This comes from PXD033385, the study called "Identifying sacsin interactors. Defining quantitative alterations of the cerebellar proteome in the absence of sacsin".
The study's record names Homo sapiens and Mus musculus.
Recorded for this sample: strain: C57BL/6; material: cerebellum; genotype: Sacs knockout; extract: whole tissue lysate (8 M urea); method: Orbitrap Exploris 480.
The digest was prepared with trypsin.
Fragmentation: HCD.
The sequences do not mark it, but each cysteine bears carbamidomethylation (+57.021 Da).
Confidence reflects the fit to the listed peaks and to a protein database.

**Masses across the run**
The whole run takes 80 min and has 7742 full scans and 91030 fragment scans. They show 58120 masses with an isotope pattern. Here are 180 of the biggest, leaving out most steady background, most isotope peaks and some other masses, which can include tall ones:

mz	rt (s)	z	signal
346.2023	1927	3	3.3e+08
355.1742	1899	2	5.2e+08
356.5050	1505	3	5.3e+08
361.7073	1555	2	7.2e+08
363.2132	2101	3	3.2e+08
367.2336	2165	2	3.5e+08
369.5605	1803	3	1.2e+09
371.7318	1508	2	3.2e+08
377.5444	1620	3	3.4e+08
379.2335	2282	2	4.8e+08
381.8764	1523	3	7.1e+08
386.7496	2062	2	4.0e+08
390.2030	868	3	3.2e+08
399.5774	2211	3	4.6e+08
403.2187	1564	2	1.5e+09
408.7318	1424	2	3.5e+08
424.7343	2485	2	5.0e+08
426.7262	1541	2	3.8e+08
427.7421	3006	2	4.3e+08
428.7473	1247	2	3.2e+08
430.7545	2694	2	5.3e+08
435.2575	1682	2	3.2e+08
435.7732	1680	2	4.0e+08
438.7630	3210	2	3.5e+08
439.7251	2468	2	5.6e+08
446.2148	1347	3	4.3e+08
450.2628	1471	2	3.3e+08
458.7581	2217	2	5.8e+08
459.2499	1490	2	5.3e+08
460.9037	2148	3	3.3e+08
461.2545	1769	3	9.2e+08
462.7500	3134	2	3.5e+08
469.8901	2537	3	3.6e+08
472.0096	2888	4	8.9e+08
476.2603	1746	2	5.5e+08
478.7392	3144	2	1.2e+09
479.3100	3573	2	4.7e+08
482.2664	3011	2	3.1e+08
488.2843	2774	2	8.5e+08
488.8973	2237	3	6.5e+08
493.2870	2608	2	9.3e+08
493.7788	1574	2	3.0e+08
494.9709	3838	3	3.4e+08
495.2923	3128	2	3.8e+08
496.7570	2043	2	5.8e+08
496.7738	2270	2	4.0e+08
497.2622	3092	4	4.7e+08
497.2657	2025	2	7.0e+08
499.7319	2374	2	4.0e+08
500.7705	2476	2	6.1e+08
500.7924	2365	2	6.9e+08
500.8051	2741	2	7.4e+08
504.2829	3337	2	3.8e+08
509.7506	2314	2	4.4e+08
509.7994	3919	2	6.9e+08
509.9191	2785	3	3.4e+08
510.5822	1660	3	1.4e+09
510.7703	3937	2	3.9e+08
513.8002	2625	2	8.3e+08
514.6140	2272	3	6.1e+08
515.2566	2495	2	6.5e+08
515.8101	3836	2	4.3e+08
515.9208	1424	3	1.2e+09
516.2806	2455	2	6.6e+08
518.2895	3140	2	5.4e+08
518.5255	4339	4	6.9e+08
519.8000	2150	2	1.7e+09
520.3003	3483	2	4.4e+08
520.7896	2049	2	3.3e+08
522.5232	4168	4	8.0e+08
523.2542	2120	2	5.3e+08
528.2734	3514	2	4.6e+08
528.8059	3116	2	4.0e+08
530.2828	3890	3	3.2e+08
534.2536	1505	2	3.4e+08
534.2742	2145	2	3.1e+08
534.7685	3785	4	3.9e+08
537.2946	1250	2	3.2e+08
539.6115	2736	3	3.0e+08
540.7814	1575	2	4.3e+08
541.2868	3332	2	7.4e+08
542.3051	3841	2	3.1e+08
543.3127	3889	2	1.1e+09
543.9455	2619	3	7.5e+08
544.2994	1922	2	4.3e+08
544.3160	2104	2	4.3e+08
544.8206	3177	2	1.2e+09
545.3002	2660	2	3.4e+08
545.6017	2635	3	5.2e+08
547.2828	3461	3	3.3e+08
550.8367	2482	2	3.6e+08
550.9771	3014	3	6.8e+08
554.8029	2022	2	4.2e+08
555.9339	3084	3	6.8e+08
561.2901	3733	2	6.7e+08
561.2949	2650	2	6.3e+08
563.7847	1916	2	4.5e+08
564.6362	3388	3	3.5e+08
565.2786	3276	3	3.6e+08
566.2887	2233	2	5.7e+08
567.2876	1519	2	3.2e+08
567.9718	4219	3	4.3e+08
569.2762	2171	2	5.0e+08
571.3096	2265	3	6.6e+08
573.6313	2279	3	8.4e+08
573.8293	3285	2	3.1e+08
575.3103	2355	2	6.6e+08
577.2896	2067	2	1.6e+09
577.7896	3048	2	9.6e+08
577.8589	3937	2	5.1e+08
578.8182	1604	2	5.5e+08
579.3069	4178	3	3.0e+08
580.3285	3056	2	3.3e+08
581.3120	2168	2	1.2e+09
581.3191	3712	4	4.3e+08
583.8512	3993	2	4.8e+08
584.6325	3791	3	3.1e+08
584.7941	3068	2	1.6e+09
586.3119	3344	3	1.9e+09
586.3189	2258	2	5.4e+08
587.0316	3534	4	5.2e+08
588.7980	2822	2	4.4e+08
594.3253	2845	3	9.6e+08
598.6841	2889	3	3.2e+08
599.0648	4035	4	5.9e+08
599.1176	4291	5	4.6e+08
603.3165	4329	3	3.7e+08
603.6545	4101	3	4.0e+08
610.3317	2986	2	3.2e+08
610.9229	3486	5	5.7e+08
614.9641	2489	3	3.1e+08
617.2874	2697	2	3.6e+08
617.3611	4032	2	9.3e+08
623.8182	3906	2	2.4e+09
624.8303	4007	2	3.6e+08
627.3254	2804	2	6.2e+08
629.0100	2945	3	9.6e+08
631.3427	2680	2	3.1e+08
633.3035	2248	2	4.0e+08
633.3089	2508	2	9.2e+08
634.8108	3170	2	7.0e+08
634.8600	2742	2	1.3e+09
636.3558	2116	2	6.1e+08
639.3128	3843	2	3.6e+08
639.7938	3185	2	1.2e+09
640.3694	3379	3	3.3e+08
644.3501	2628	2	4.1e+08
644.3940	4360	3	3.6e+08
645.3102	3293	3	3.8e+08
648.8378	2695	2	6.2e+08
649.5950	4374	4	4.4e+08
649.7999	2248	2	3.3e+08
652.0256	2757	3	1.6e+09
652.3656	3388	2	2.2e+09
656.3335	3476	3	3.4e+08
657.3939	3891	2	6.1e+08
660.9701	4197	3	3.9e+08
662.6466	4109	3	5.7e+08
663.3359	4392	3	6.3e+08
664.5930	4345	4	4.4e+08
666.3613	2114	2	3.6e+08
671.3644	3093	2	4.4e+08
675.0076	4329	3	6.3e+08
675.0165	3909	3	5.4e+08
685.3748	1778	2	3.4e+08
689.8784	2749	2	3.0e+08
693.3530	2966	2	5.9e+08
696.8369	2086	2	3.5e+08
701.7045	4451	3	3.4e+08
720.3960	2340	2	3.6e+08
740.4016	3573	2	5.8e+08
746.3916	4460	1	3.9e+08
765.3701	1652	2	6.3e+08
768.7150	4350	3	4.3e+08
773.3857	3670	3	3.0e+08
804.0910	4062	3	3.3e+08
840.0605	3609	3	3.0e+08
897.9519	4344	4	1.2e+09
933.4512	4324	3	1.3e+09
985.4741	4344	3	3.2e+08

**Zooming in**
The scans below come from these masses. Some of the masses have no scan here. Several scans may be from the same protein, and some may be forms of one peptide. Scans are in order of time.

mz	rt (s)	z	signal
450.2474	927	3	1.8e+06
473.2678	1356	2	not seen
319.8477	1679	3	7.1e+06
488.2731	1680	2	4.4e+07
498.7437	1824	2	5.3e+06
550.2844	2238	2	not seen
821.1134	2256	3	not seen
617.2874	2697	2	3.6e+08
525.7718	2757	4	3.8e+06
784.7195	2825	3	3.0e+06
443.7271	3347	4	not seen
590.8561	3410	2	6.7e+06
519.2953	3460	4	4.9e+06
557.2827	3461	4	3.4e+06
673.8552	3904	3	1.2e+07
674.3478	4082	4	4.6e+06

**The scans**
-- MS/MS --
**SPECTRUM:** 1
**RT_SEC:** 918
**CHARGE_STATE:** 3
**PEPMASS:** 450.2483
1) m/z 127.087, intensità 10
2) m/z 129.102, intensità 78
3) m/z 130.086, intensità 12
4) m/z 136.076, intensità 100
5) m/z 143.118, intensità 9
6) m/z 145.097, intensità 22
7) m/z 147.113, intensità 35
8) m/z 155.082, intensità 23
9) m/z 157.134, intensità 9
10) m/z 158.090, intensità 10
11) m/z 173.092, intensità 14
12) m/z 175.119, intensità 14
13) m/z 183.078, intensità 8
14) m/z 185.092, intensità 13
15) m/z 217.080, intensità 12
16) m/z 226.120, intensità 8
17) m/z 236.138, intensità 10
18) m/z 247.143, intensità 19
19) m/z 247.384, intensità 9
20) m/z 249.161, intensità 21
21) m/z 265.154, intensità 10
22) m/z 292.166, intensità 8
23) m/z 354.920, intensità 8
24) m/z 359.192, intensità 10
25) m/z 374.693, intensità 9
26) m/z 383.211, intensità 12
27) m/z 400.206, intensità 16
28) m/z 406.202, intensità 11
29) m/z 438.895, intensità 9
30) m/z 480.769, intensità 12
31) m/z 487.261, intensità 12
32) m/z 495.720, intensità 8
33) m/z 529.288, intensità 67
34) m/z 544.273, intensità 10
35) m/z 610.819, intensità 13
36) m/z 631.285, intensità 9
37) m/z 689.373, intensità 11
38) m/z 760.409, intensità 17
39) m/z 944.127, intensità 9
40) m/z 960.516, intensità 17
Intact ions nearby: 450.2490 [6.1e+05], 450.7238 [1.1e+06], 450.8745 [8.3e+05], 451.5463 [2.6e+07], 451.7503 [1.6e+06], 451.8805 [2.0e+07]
Possible peptides:
1) KYPSLANRNGTK 99%
Protein: Dynamin-1-like protein (Dnm1l, Q8K1M6)
Explained peaks:
| m/z | ion |
|---|---|
| 129.102 | y1-H2O |
| 130.086 | y1-NH3 |
| 136.076 | imm(Y) |
| 147.113 | y1 |
| 185.092 | int. PS |
| 292.166 | b2 |
| 480.769 | y9(2+) |
| 529.288 | y10(2+) |
| 610.819 | y11(2+) |
| 689.373 | y6 |
| 760.409 | y7 |
| 960.516 | y9 |

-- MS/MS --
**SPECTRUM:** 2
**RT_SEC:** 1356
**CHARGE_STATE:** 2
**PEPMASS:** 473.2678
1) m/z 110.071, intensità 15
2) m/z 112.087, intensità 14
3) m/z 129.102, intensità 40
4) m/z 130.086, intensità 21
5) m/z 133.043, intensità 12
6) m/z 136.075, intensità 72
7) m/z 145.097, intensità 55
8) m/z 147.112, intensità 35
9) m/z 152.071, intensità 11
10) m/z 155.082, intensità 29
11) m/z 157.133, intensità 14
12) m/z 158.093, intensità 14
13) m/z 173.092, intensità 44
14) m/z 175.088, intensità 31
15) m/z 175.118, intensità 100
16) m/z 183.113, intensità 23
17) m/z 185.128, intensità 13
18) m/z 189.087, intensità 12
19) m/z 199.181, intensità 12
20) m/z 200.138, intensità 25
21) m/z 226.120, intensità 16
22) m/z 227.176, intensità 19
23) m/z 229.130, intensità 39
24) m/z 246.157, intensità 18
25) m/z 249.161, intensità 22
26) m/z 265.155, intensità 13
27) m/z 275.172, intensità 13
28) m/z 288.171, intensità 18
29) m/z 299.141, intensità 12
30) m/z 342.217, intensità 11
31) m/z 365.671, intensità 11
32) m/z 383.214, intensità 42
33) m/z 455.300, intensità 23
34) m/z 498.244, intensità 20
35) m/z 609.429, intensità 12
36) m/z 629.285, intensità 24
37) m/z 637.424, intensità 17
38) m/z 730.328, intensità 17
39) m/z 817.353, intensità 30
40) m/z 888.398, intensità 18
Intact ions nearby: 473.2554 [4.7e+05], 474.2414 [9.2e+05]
Possible peptides: not identified

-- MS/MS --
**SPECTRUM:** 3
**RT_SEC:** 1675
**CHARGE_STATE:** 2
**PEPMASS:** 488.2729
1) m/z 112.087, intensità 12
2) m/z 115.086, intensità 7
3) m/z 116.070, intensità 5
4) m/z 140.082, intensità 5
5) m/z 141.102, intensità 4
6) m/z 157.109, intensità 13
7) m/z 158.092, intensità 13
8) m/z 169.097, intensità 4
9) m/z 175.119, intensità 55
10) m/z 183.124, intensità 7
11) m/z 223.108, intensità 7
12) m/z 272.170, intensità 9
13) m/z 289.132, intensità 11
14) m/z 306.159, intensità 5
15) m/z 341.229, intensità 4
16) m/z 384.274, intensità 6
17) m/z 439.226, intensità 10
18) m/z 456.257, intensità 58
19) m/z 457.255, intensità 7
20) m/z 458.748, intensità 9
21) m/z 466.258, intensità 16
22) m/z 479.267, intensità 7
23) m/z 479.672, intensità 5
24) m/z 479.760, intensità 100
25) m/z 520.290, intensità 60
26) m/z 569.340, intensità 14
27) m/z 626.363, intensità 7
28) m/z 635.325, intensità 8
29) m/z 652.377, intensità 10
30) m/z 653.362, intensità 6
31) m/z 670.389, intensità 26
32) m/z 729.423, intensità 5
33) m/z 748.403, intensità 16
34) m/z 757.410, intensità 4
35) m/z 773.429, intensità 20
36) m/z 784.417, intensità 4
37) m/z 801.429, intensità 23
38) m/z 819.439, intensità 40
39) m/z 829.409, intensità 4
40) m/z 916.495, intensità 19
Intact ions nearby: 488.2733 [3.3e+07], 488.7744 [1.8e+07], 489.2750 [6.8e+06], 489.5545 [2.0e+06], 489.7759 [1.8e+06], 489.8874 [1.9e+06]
Possible peptides:
1) RALDLTMR 99%
Protein: Cytochrome b-c1 complex subunit 7 (Uqcrb, Q9D855)
Explained peaks:
| m/z | ion |
|---|---|
| 112.087 | imm(R-NH3) |
| 157.109 | y1-H2O |
| 158.092 | y1-NH3 |
| 175.119 | y1 |
| 289.132 | y2-NH3 |
| 306.159 | y2 |
| 341.229 | b3 |
| 439.226 | b4-NH3 |
| 456.257 | b4 |
| 479.267 | precursor-H2O(2+) |
| 479.760 | precursor-NH3(2+) |
| 520.290 | y4 |
| 569.340 | b5 |
| 652.377 | b6-H2O |
| 653.362 | b6-NH3 |
| 670.389 | b6 |
| 748.403 | y6 |
| 773.429 | a7 |
| 801.429 | b7 |
| 819.439 | y7 |

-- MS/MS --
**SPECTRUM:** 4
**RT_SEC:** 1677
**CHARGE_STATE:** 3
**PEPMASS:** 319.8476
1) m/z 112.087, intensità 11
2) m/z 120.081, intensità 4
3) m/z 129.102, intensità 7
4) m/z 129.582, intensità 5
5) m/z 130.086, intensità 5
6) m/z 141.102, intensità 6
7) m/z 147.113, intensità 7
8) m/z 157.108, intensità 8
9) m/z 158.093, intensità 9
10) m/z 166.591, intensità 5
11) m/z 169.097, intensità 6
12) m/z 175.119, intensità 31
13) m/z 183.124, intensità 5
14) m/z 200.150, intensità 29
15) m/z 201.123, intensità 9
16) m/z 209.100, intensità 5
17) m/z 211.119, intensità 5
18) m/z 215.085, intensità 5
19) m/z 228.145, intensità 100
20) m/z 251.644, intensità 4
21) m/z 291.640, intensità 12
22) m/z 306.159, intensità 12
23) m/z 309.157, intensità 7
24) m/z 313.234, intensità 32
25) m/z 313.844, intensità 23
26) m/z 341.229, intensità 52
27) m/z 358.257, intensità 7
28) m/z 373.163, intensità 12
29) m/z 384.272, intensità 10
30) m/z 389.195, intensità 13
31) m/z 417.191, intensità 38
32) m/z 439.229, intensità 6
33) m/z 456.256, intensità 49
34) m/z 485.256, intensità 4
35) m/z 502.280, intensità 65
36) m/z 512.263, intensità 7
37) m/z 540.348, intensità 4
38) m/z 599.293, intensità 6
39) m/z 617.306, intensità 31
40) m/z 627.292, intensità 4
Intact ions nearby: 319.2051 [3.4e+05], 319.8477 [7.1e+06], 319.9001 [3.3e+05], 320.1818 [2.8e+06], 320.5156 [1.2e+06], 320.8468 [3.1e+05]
Against scan 3, this peptide measures about 18.01 Da lighter. Recurring here: that scan's b3, b4, y1 and y2. Shifted by that mass: scan 3's y4 to 502.280.
Possible peptides:
1) RALDLT(-18.01)MR 90%
Protein: Cytochrome b-c1 complex subunit 7 (Uqcrb, Q9D855)
Explained peaks:
| m/z | ion |
|---|---|
| 112.087 | imm(R-NH3) |
| 157.108 | y1-H2O |
| 158.093 | y1-NH3 |
| 175.119 | y1 |
| 200.150 | a2 |
| 211.119 | b2-NH3 |
| 215.085 | int. T(-18.01)M |
| 228.145 | b2 |
| 251.644 | y4(2+) |
| 306.159 | y2 |
| 309.157 | y5(2+) |
| 313.234 | a3 |
| 313.844 | precursor-H2O(3+) |
| 341.229 | b3 |
| 389.195 | y3 |
| 439.229 | b4-NH3 |
| 456.256 | b4 |
| 485.256 | y4-NH3 |
| 502.280 | y4 |
| 599.293 | y5-H2O |
| 617.306 | y5 |

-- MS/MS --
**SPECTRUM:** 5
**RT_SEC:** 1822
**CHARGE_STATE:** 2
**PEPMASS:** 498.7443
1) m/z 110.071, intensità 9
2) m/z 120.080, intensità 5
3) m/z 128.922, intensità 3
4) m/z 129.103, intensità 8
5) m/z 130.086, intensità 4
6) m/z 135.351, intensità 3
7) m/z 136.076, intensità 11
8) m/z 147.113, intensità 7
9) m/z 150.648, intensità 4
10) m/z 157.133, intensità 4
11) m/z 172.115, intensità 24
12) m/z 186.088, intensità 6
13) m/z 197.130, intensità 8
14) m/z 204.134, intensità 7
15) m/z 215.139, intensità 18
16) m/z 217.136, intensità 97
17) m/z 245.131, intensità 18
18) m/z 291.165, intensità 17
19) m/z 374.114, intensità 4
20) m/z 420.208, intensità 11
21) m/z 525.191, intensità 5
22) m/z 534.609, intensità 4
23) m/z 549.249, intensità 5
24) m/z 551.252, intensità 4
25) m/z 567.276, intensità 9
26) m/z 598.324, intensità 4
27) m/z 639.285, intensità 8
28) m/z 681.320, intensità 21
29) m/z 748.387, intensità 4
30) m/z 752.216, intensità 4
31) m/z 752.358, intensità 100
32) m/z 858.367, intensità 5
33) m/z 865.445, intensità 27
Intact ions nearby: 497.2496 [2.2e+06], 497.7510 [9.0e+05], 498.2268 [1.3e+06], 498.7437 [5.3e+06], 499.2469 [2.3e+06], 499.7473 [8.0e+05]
Possible peptides:
1) MLANFESGK 99%
Protein: Probable ATP-dependent RNA helicase DDX23 (DDX23, Q9BUQ8, Homo sapiens)
Explained peaks:
| m/z | ion |
|---|---|
| 120.080 | imm(F) |
| 129.103 | y1-H2O |
| 130.086 | y1-NH3 |
| 147.113 | y1 |
| 186.088 | int. AN |
| 204.134 | y2 |
| 217.136 | a2 |
| 245.131 | b2 |
| 291.165 | y3 |
| 420.208 | y4 |
| 567.276 | y5 |
| 681.320 | y6 |
| 752.358 | y7 |
| 865.445 | y8 |

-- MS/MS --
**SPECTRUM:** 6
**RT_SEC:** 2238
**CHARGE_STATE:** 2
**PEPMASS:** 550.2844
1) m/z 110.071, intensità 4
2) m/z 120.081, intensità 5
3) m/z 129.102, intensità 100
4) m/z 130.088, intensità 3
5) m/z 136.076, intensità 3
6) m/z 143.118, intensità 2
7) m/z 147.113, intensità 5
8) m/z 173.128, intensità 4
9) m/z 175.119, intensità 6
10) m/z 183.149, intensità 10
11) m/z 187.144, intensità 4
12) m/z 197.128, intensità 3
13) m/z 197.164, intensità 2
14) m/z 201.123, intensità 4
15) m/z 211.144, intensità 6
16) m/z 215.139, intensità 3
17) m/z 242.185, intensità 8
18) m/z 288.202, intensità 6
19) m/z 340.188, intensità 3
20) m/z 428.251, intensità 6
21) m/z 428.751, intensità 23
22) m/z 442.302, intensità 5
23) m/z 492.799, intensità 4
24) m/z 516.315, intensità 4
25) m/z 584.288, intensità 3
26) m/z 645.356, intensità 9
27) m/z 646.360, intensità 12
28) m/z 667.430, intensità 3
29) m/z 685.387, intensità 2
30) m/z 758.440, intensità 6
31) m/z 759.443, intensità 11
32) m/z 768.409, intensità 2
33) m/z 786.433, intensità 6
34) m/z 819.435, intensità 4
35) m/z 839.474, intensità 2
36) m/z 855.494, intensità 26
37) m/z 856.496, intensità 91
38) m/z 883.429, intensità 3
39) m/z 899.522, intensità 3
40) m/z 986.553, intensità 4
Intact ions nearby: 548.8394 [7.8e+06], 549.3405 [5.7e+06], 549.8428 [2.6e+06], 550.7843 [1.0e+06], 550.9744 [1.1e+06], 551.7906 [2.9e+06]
Possible peptides: not identified
Seems to contain ions of: LSLTQDPVVK (2+), giving y1 147.113, b2 201.123, y4 442.302, y6 685.387, y7 786.433, y8 899.522, y9 986.553

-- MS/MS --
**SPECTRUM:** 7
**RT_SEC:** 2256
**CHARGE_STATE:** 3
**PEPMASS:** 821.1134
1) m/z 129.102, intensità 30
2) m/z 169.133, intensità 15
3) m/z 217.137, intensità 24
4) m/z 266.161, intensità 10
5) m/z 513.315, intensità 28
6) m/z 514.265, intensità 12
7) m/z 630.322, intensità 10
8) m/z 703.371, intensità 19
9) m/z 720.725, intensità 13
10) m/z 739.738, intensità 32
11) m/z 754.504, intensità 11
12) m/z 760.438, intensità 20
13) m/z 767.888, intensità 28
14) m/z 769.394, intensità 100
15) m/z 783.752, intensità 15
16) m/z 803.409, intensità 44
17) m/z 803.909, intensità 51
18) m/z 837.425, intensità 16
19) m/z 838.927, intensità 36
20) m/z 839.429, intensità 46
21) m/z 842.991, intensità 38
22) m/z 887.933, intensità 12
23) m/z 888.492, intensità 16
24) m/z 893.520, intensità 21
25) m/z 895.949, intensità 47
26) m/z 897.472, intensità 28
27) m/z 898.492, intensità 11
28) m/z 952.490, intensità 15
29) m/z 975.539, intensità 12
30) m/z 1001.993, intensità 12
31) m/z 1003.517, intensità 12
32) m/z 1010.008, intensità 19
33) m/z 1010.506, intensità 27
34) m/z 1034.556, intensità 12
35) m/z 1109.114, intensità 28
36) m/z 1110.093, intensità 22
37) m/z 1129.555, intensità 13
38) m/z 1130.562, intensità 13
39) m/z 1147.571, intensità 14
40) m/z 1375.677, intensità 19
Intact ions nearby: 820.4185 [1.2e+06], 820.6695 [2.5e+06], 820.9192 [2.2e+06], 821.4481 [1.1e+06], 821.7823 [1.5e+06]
Possible peptides:
1) IMGPNYTPGKKEDLYLKPIQR 90%
Protein: Elongation factor 2 (Eef2, P58252)
Explained peaks:
| m/z | ion |
|---|---|
| 217.137 | a2 |
| 513.315 | y4 |
| 739.738 | y19(3+) |
| 754.504 | y6 |
| 842.991 | y14(2+) |
| 893.520 | y15(2+) |
| 1109.114 | y19(2+) |

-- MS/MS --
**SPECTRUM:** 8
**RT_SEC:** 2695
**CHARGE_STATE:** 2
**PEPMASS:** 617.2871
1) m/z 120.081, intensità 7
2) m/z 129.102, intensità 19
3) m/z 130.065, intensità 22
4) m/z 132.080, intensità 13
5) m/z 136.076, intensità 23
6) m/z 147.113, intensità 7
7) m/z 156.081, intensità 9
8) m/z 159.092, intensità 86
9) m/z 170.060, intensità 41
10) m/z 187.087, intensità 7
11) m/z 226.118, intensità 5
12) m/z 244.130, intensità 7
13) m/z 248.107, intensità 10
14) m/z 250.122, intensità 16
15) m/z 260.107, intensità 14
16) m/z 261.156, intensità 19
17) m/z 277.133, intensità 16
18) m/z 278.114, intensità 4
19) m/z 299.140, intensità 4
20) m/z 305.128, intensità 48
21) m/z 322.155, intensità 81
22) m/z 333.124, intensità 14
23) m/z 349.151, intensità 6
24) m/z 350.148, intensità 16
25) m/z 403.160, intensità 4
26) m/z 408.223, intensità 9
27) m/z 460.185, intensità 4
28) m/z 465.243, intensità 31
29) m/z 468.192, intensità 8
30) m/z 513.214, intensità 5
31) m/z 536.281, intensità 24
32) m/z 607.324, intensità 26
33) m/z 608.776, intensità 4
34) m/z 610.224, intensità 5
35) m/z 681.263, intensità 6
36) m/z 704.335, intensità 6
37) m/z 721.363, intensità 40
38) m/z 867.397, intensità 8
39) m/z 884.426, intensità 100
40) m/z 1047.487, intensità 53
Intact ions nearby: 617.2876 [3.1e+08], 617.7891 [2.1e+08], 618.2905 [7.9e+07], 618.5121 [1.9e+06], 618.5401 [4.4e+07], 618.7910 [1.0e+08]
Possible peptides:
1) WYYNAAGFNK 99%
Protein: Cytochrome b-c1 complex subunit 7 (Uqcrb, Q9D855)
Explained peaks:
| m/z | ion |
|---|---|
| 120.081 | imm(F) |
| 129.102 | y1-H2O |
| 136.076 | imm(Y) |
| 147.113 | y1 |
| 159.092 | imm(W) |
| 244.130 | y2-NH3 |
| 261.156 | y2 |
| 278.114 | int. YN |
| 322.155 | a2 |
| 349.151 | int. YNA |
| 350.148 | b2 |
| 408.223 | y3 |
| 465.243 | y4 |
| 513.214 | b3 |
| 536.281 | y5 |
| 607.324 | y6 |
| 608.776 | precursor-NH3(2+) |
| 610.224 | b4-NH3 |
| 681.263 | b5-NH3 |
| 704.335 | y7-NH3 |
| 721.363 | y7 |
| 867.397 | y8-NH3 |
| 884.426 | y8 |
| 1047.487 | y9 |

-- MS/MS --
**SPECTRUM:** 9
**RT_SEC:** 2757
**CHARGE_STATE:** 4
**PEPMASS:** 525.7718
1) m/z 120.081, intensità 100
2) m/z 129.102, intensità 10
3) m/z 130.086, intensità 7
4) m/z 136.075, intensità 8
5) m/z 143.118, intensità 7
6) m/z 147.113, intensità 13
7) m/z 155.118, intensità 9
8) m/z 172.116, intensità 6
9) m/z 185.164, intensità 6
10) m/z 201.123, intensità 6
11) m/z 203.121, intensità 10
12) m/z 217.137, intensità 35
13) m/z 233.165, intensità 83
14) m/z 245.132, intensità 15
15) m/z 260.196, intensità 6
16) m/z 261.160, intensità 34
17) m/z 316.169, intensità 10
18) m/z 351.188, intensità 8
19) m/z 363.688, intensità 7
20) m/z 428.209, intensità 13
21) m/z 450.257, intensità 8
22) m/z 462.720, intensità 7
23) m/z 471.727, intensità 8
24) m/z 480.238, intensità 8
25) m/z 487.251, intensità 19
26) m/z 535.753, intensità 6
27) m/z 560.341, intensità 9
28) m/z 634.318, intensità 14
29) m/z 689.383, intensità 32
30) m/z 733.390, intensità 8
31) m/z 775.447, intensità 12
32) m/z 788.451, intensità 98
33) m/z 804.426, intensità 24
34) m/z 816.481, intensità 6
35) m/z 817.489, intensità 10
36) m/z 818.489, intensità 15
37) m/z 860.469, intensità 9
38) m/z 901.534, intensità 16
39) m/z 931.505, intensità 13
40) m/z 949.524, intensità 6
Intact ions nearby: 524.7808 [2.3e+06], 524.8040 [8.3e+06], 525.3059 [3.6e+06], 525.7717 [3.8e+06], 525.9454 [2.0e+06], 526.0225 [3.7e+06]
Possible peptides:
1) RGHVFEESQVAGT(-18.01)PMFVVK 75%
Protein: Elongation factor 2 (Eef2, P58252), if the peptide is right
Explained peaks:
| m/z | ion |
|---|---|
| 120.081 | imm(F) |
| 129.102 | y1-H2O |
| 130.086 | y1-NH3 |
| 147.113 | y1 |
| 351.188 | b3 |
| 363.688 | b6(2+) |
| 428.209 | b7(2+) |
| 450.257 | b4 |
| 462.720 | b8-H2O(2+) |
| 471.727 | b8(2+) |
| 535.753 | b9(2+) |
| 860.469 | y8 |
| 931.505 | y9 |

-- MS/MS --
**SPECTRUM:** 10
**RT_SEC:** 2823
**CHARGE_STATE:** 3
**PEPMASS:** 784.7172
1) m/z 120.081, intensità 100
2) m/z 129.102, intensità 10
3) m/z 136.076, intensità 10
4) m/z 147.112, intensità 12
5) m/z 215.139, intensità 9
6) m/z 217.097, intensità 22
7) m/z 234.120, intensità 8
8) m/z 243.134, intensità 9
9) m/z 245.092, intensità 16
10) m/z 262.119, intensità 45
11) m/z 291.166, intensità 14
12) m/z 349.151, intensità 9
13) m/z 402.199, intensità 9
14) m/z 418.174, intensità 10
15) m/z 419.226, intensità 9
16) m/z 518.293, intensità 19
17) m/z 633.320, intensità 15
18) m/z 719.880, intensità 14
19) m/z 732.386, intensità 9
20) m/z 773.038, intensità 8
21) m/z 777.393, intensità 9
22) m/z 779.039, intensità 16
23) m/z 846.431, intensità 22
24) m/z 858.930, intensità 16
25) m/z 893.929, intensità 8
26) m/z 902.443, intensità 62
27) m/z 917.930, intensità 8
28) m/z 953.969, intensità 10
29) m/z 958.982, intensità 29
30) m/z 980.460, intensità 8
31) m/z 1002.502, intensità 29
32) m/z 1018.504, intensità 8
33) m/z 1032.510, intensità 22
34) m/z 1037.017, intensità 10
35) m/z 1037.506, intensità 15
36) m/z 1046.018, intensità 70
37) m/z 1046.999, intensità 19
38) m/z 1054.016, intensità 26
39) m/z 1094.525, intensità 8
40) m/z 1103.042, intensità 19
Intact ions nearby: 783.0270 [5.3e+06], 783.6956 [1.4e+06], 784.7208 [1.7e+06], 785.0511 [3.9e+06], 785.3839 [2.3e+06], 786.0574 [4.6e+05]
Possible peptides:
1) FNSSISYDRHLWNVDVQGSK 99%
Protein: Argininosuccinate lyase (Asl, Q91YI0)
Explained peaks:
| m/z | ion |
|---|---|
| 120.081 | imm(F) |
| 129.102 | y1-H2O |
| 136.076 | imm(Y) |
| 147.112 | y1 |
| 245.092 | b2-NH3 |
| 262.119 | b2 |
| 291.166 | y3 |
| 349.151 | b3 |
| 402.199 | y4-NH3 |
| 418.174 | b4-H2O |
| 419.226 | y4 |
| 518.293 | y5 |
| 633.320 | y6 |
| 719.880 | y12(2+) |
| 732.386 | y7 |
| 777.393 | y13(2+) |
| 779.039 | precursor-NH3(3+) |
| 846.431 | y8 |
| 858.930 | y14(2+) |
| 893.929 | y15-NH3(2+) |
| 902.443 | y15(2+) |
| 917.930 | b15(2+) |
| 958.982 | y16(2+) |
| 1002.502 | y17(2+) |
| 1032.510 | y9 |
| 1037.017 | y18-H2O(2+) |
| 1037.506 | y18-NH3(2+) |
| 1046.018 | y18(2+) |
| 1094.525 | b19-H2O(2+) |
| 1103.042 | y19(2+) |

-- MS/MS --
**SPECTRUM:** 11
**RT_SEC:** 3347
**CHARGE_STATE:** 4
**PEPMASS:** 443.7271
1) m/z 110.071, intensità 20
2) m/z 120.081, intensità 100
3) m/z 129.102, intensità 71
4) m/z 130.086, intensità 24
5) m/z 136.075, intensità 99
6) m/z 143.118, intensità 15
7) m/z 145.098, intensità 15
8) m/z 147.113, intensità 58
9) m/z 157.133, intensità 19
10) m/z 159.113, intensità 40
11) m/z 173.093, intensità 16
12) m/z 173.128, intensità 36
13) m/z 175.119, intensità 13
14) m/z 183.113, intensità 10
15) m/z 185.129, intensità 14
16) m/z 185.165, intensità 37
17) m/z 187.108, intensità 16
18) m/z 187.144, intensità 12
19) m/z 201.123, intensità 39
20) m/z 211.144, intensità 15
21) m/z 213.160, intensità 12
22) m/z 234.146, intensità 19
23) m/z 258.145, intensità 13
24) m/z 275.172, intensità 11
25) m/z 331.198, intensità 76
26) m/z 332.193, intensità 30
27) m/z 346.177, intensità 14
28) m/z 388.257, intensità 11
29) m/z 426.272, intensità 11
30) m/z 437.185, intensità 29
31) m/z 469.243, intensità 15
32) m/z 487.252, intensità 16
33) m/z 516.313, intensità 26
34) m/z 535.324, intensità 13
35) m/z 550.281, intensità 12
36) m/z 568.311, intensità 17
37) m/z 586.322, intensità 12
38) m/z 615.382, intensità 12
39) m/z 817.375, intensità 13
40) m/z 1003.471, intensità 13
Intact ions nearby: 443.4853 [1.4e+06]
Possible peptides:
1) SVTDSIRDEYAFLQK 90%
Protein: Dynamin-1-like protein (Dnm1l, Q8K1M6)
Explained peaks:
| m/z | ion |
|---|---|
| 120.081 | imm(F) |
| 129.102 | y1-H2O |
| 130.086 | y1-NH3 |
| 136.075 | imm(Y) |
| 147.113 | y1 |
| 159.113 | a2 |
| 187.108 | b2 |
| 258.145 | y2-NH3 |
| 275.172 | y2 |
| 388.257 | y3 |
| 535.324 | y4 |
| 1003.471 | b9 |

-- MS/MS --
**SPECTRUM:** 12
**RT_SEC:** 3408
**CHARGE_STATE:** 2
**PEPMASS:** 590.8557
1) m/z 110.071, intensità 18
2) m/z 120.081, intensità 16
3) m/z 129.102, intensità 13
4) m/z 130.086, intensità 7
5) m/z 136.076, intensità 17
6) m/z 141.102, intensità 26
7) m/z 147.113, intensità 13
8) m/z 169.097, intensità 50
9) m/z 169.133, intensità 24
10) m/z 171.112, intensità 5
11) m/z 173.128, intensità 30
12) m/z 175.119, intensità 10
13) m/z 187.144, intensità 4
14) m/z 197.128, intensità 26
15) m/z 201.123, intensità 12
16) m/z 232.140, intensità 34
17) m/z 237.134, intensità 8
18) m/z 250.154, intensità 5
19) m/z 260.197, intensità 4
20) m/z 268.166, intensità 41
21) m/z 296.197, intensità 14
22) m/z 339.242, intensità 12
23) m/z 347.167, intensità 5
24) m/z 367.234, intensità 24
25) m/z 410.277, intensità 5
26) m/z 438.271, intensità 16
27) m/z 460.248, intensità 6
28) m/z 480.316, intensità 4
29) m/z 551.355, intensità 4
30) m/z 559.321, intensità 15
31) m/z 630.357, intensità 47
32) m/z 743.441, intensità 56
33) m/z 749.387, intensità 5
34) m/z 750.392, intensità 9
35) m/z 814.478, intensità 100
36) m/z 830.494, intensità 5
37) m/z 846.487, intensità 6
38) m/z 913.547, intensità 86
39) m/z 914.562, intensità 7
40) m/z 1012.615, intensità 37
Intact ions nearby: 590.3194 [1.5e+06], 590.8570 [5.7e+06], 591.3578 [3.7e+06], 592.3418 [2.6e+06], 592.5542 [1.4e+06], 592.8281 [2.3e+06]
Possible peptides:
1) APVVAIAVLDGR 99%
Protein: Lethal(2) giant larvae protein homolog 1 (Llgl1, Q80Y17)
Explained peaks:
| m/z | ion |
|---|---|
| 141.102 | a2 |
| 169.097 | b2 |
| 169.133 | int. PV-CO |
| 171.112 | int. VA |
| 175.119 | y1 |
| 197.128 | int. PV |
| 232.140 | y2 |
| 250.154 | b3-H2O |
| 268.166 | b3 |
| 296.197 | int. PVV |
| 347.167 | y3 |
| 367.234 | b4 |
| 410.277 | a5 |
| 438.271 | b5 |
| 460.248 | y4 |
| 480.316 | int. PVVAI |
| 551.355 | b6 |
| 559.321 | y5 |
| 630.357 | y6 |
| 743.441 | y7 |
| 814.478 | y8 |
| 913.547 | y9 |
| 1012.615 | y10 |

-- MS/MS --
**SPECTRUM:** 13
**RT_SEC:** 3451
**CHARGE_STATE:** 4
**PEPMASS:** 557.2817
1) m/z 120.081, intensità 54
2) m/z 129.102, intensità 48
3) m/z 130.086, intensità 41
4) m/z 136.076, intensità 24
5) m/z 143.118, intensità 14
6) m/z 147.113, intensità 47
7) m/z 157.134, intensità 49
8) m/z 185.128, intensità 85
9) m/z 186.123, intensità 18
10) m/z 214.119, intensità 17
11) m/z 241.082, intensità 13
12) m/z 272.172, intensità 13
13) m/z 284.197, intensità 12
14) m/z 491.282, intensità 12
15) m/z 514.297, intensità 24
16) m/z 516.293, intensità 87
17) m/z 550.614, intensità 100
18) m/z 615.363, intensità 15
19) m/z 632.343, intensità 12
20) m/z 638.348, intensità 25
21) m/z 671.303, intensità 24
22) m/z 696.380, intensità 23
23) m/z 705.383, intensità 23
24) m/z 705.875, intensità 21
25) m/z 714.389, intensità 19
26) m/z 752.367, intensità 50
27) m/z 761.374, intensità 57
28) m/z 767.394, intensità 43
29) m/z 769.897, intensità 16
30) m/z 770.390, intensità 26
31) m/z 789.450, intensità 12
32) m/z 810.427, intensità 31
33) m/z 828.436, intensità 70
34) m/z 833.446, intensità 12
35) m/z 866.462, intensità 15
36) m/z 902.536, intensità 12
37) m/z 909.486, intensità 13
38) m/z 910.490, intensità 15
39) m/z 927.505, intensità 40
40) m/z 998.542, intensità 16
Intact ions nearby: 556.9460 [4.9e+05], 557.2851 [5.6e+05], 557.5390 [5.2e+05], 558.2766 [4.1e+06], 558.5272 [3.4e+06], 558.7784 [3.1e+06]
Possible peptides:
1) TVEHGFPNQPSALAFDPELR as its M+1 isotope 35%
2) KNGQLAASVETAGDSELFLM(+15.99)K as its M+1 isotope 5%
More than one peptide fits the precursor and some of the fragments.
Protein: Lethal(2) giant larvae protein homolog 1 (Llgl1, Q80Y17), if the peptide is right
Explained peaks for the first candidate:
| m/z | ion |
|---|---|
| 120.081 | imm(F) |
| 514.297 | y4 |
| 671.303 | b6 |

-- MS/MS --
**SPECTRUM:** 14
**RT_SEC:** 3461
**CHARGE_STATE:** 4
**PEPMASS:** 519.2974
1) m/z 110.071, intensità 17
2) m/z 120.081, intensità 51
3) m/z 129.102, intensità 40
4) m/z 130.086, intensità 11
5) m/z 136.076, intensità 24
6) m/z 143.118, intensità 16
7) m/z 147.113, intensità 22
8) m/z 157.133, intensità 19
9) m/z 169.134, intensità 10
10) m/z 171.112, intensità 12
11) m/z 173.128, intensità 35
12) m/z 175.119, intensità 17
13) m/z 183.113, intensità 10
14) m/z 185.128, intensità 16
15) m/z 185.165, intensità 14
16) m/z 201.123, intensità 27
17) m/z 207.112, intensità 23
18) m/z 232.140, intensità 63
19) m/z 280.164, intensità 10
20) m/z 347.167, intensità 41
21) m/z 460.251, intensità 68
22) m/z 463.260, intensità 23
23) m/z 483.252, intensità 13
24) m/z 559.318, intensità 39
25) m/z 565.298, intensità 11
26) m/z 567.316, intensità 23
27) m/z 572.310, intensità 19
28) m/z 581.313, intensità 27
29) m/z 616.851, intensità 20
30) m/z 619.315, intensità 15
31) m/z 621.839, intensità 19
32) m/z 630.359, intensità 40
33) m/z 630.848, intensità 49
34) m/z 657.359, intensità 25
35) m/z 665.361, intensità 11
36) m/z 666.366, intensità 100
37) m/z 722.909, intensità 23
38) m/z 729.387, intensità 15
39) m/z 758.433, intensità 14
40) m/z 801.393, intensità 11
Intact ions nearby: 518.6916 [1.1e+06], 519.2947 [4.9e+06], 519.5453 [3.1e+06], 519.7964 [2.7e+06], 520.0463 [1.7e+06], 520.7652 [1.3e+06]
Compared with scan 12, this peptide measures about 893.46 Da heavier. The peaks in common include scan 12's y1, y2, y3, y4, y5 and y6.
Possible peptides:
1) EVQLMHRAPVVAIAVLDGR 90%
Protein: Lethal(2) giant larvae protein homolog 1 (Llgl1, Q80Y17)
Explained peaks:
| m/z | ion |
|---|---|
| 110.071 | imm(H) |
| 143.118 | int. VA-CO |
| 157.133 | int. AI-CO |
| 171.112 | int. VA |
| 175.119 | y1 |
| 185.128 | int. AI |
| 201.123 | a2 |
| 232.140 | y2 |
| 280.164 | y5(2+) |
| 347.167 | y3 |
| 460.251 | y4 |
| 483.252 | b8(2+) |
| 559.318 | y5 |
| 572.310 | b10-H2O(2+) |
| 581.313 | b10(2+) |
| 621.839 | b11-H2O(2+) |
| 630.359 | y6 |
| 630.848 | b11(2+) |
| 657.359 | b12-H2O(2+) |
| 666.366 | b12(2+) |
| 722.909 | b13(2+) |
| 758.433 | b14(2+) |

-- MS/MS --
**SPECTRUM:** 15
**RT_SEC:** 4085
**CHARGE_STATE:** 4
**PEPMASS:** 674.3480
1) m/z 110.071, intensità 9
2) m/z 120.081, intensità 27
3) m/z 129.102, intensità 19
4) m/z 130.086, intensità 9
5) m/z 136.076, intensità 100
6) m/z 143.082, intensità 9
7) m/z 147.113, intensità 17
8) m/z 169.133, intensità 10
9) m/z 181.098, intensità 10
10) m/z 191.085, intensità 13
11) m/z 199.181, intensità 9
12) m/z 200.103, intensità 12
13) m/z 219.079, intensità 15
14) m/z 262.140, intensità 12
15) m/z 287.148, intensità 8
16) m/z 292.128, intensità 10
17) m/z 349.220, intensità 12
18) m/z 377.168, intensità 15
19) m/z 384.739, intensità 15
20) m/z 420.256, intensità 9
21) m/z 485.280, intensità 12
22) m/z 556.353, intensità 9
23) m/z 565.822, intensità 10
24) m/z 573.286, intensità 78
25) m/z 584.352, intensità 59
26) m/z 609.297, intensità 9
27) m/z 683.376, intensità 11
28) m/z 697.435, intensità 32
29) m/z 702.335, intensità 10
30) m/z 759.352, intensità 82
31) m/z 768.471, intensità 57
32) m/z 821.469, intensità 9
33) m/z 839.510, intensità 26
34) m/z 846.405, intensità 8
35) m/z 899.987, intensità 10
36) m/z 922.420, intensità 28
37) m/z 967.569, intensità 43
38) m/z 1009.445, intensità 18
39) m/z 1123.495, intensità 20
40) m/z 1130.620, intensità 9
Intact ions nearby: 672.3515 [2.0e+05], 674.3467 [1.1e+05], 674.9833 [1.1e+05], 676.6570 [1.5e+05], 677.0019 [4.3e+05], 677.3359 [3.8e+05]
Possible peptides:
1) TRINVLAAQYQSLLNSYGEPVDDK 99%
Protein: Dynamin-1-like protein (Dnm1l, Q8K1M6)
Explained peaks:
| m/z | ion |
|---|---|
| 129.102 | y1-H2O |
| 130.086 | y1-NH3 |
| 136.076 | imm(Y) |
| 143.082 | int. AA |
| 147.113 | y1 |
| 200.103 | int. AQ |
| 262.140 | y2 |
| 287.148 | y5(2+) |
| 292.128 | int. QY |
| 349.220 | b6(2+) |
| 377.168 | y3 |
| 384.739 | b7(2+) |
| 420.256 | b8(2+) |
| 485.280 | b4 |
| 556.353 | a5 |
| 565.822 | b10(2+) |
| 573.286 | y5 |
| 584.352 | b5 |
| 697.435 | b6 |
| 702.335 | y6 |
| 759.352 | y7 |
| 768.471 | b7 |
| 839.510 | b8 |
| 922.420 | y8 |
| 967.569 | b9 |
| 1009.445 | y9 |
| 1123.495 | y10 |
| 1130.620 | b10 |

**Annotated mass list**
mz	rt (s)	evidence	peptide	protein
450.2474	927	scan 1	KYPSLANRNGTK	Dnm1l
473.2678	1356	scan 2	unassigned	-
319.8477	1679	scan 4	RALDLT(-18.01)MR	Uqcrb
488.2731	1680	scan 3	RALDLTMR	Uqcrb
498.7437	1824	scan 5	MLANFESGK	DDX23
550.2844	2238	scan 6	unassigned	-
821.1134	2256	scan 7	IMGPNYTPGKKEDLYLKPIQR	Eef2
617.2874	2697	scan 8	WYYNAAGFNK	Uqcrb
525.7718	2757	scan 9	RGHVFEESQVAGT(-18.01)PMFVVK (uncertain)	Eef2, if the peptide is right
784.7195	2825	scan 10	FNSSISYDRHLWNVDVQGSK	Asl
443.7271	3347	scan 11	SVTDSIRDEYAFLQK	Dnm1l
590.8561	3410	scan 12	APVVAIAVLDGR	Llgl1
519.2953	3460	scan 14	EVQLMHRAPVVAIAVLDGR	Llgl1
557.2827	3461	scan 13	TVEHGFPNQPSALAFDPELR as its M+1 isotope (only a guess)	Llgl1, if the peptide is right
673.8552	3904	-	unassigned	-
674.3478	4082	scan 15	TRINVLAAQYQSLLNSYGEPVDDK	Dnm1l

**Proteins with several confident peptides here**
- Scans 1, 11 and 15: 3 peptides of Dynamin-1-like protein (Dnm1l, Q8K1M6). These scans cover residues 257-283 and 306-329 of its 736 residues.
- Scans 3, 4 and 8: 2 peptides of Cytochrome b-c1 complex subunit 7 (Uqcrb, Q9D855). These scans cover residues 20-29 and 65-72 of its 111 residues.
- Scans 12 and 14: 2 peptides of Lethal(2) giant larvae protein homolog 1 (Llgl1, Q80Y17). These scans cover residues 780-798 of its 1036 residues. Scan 13 may belong here too.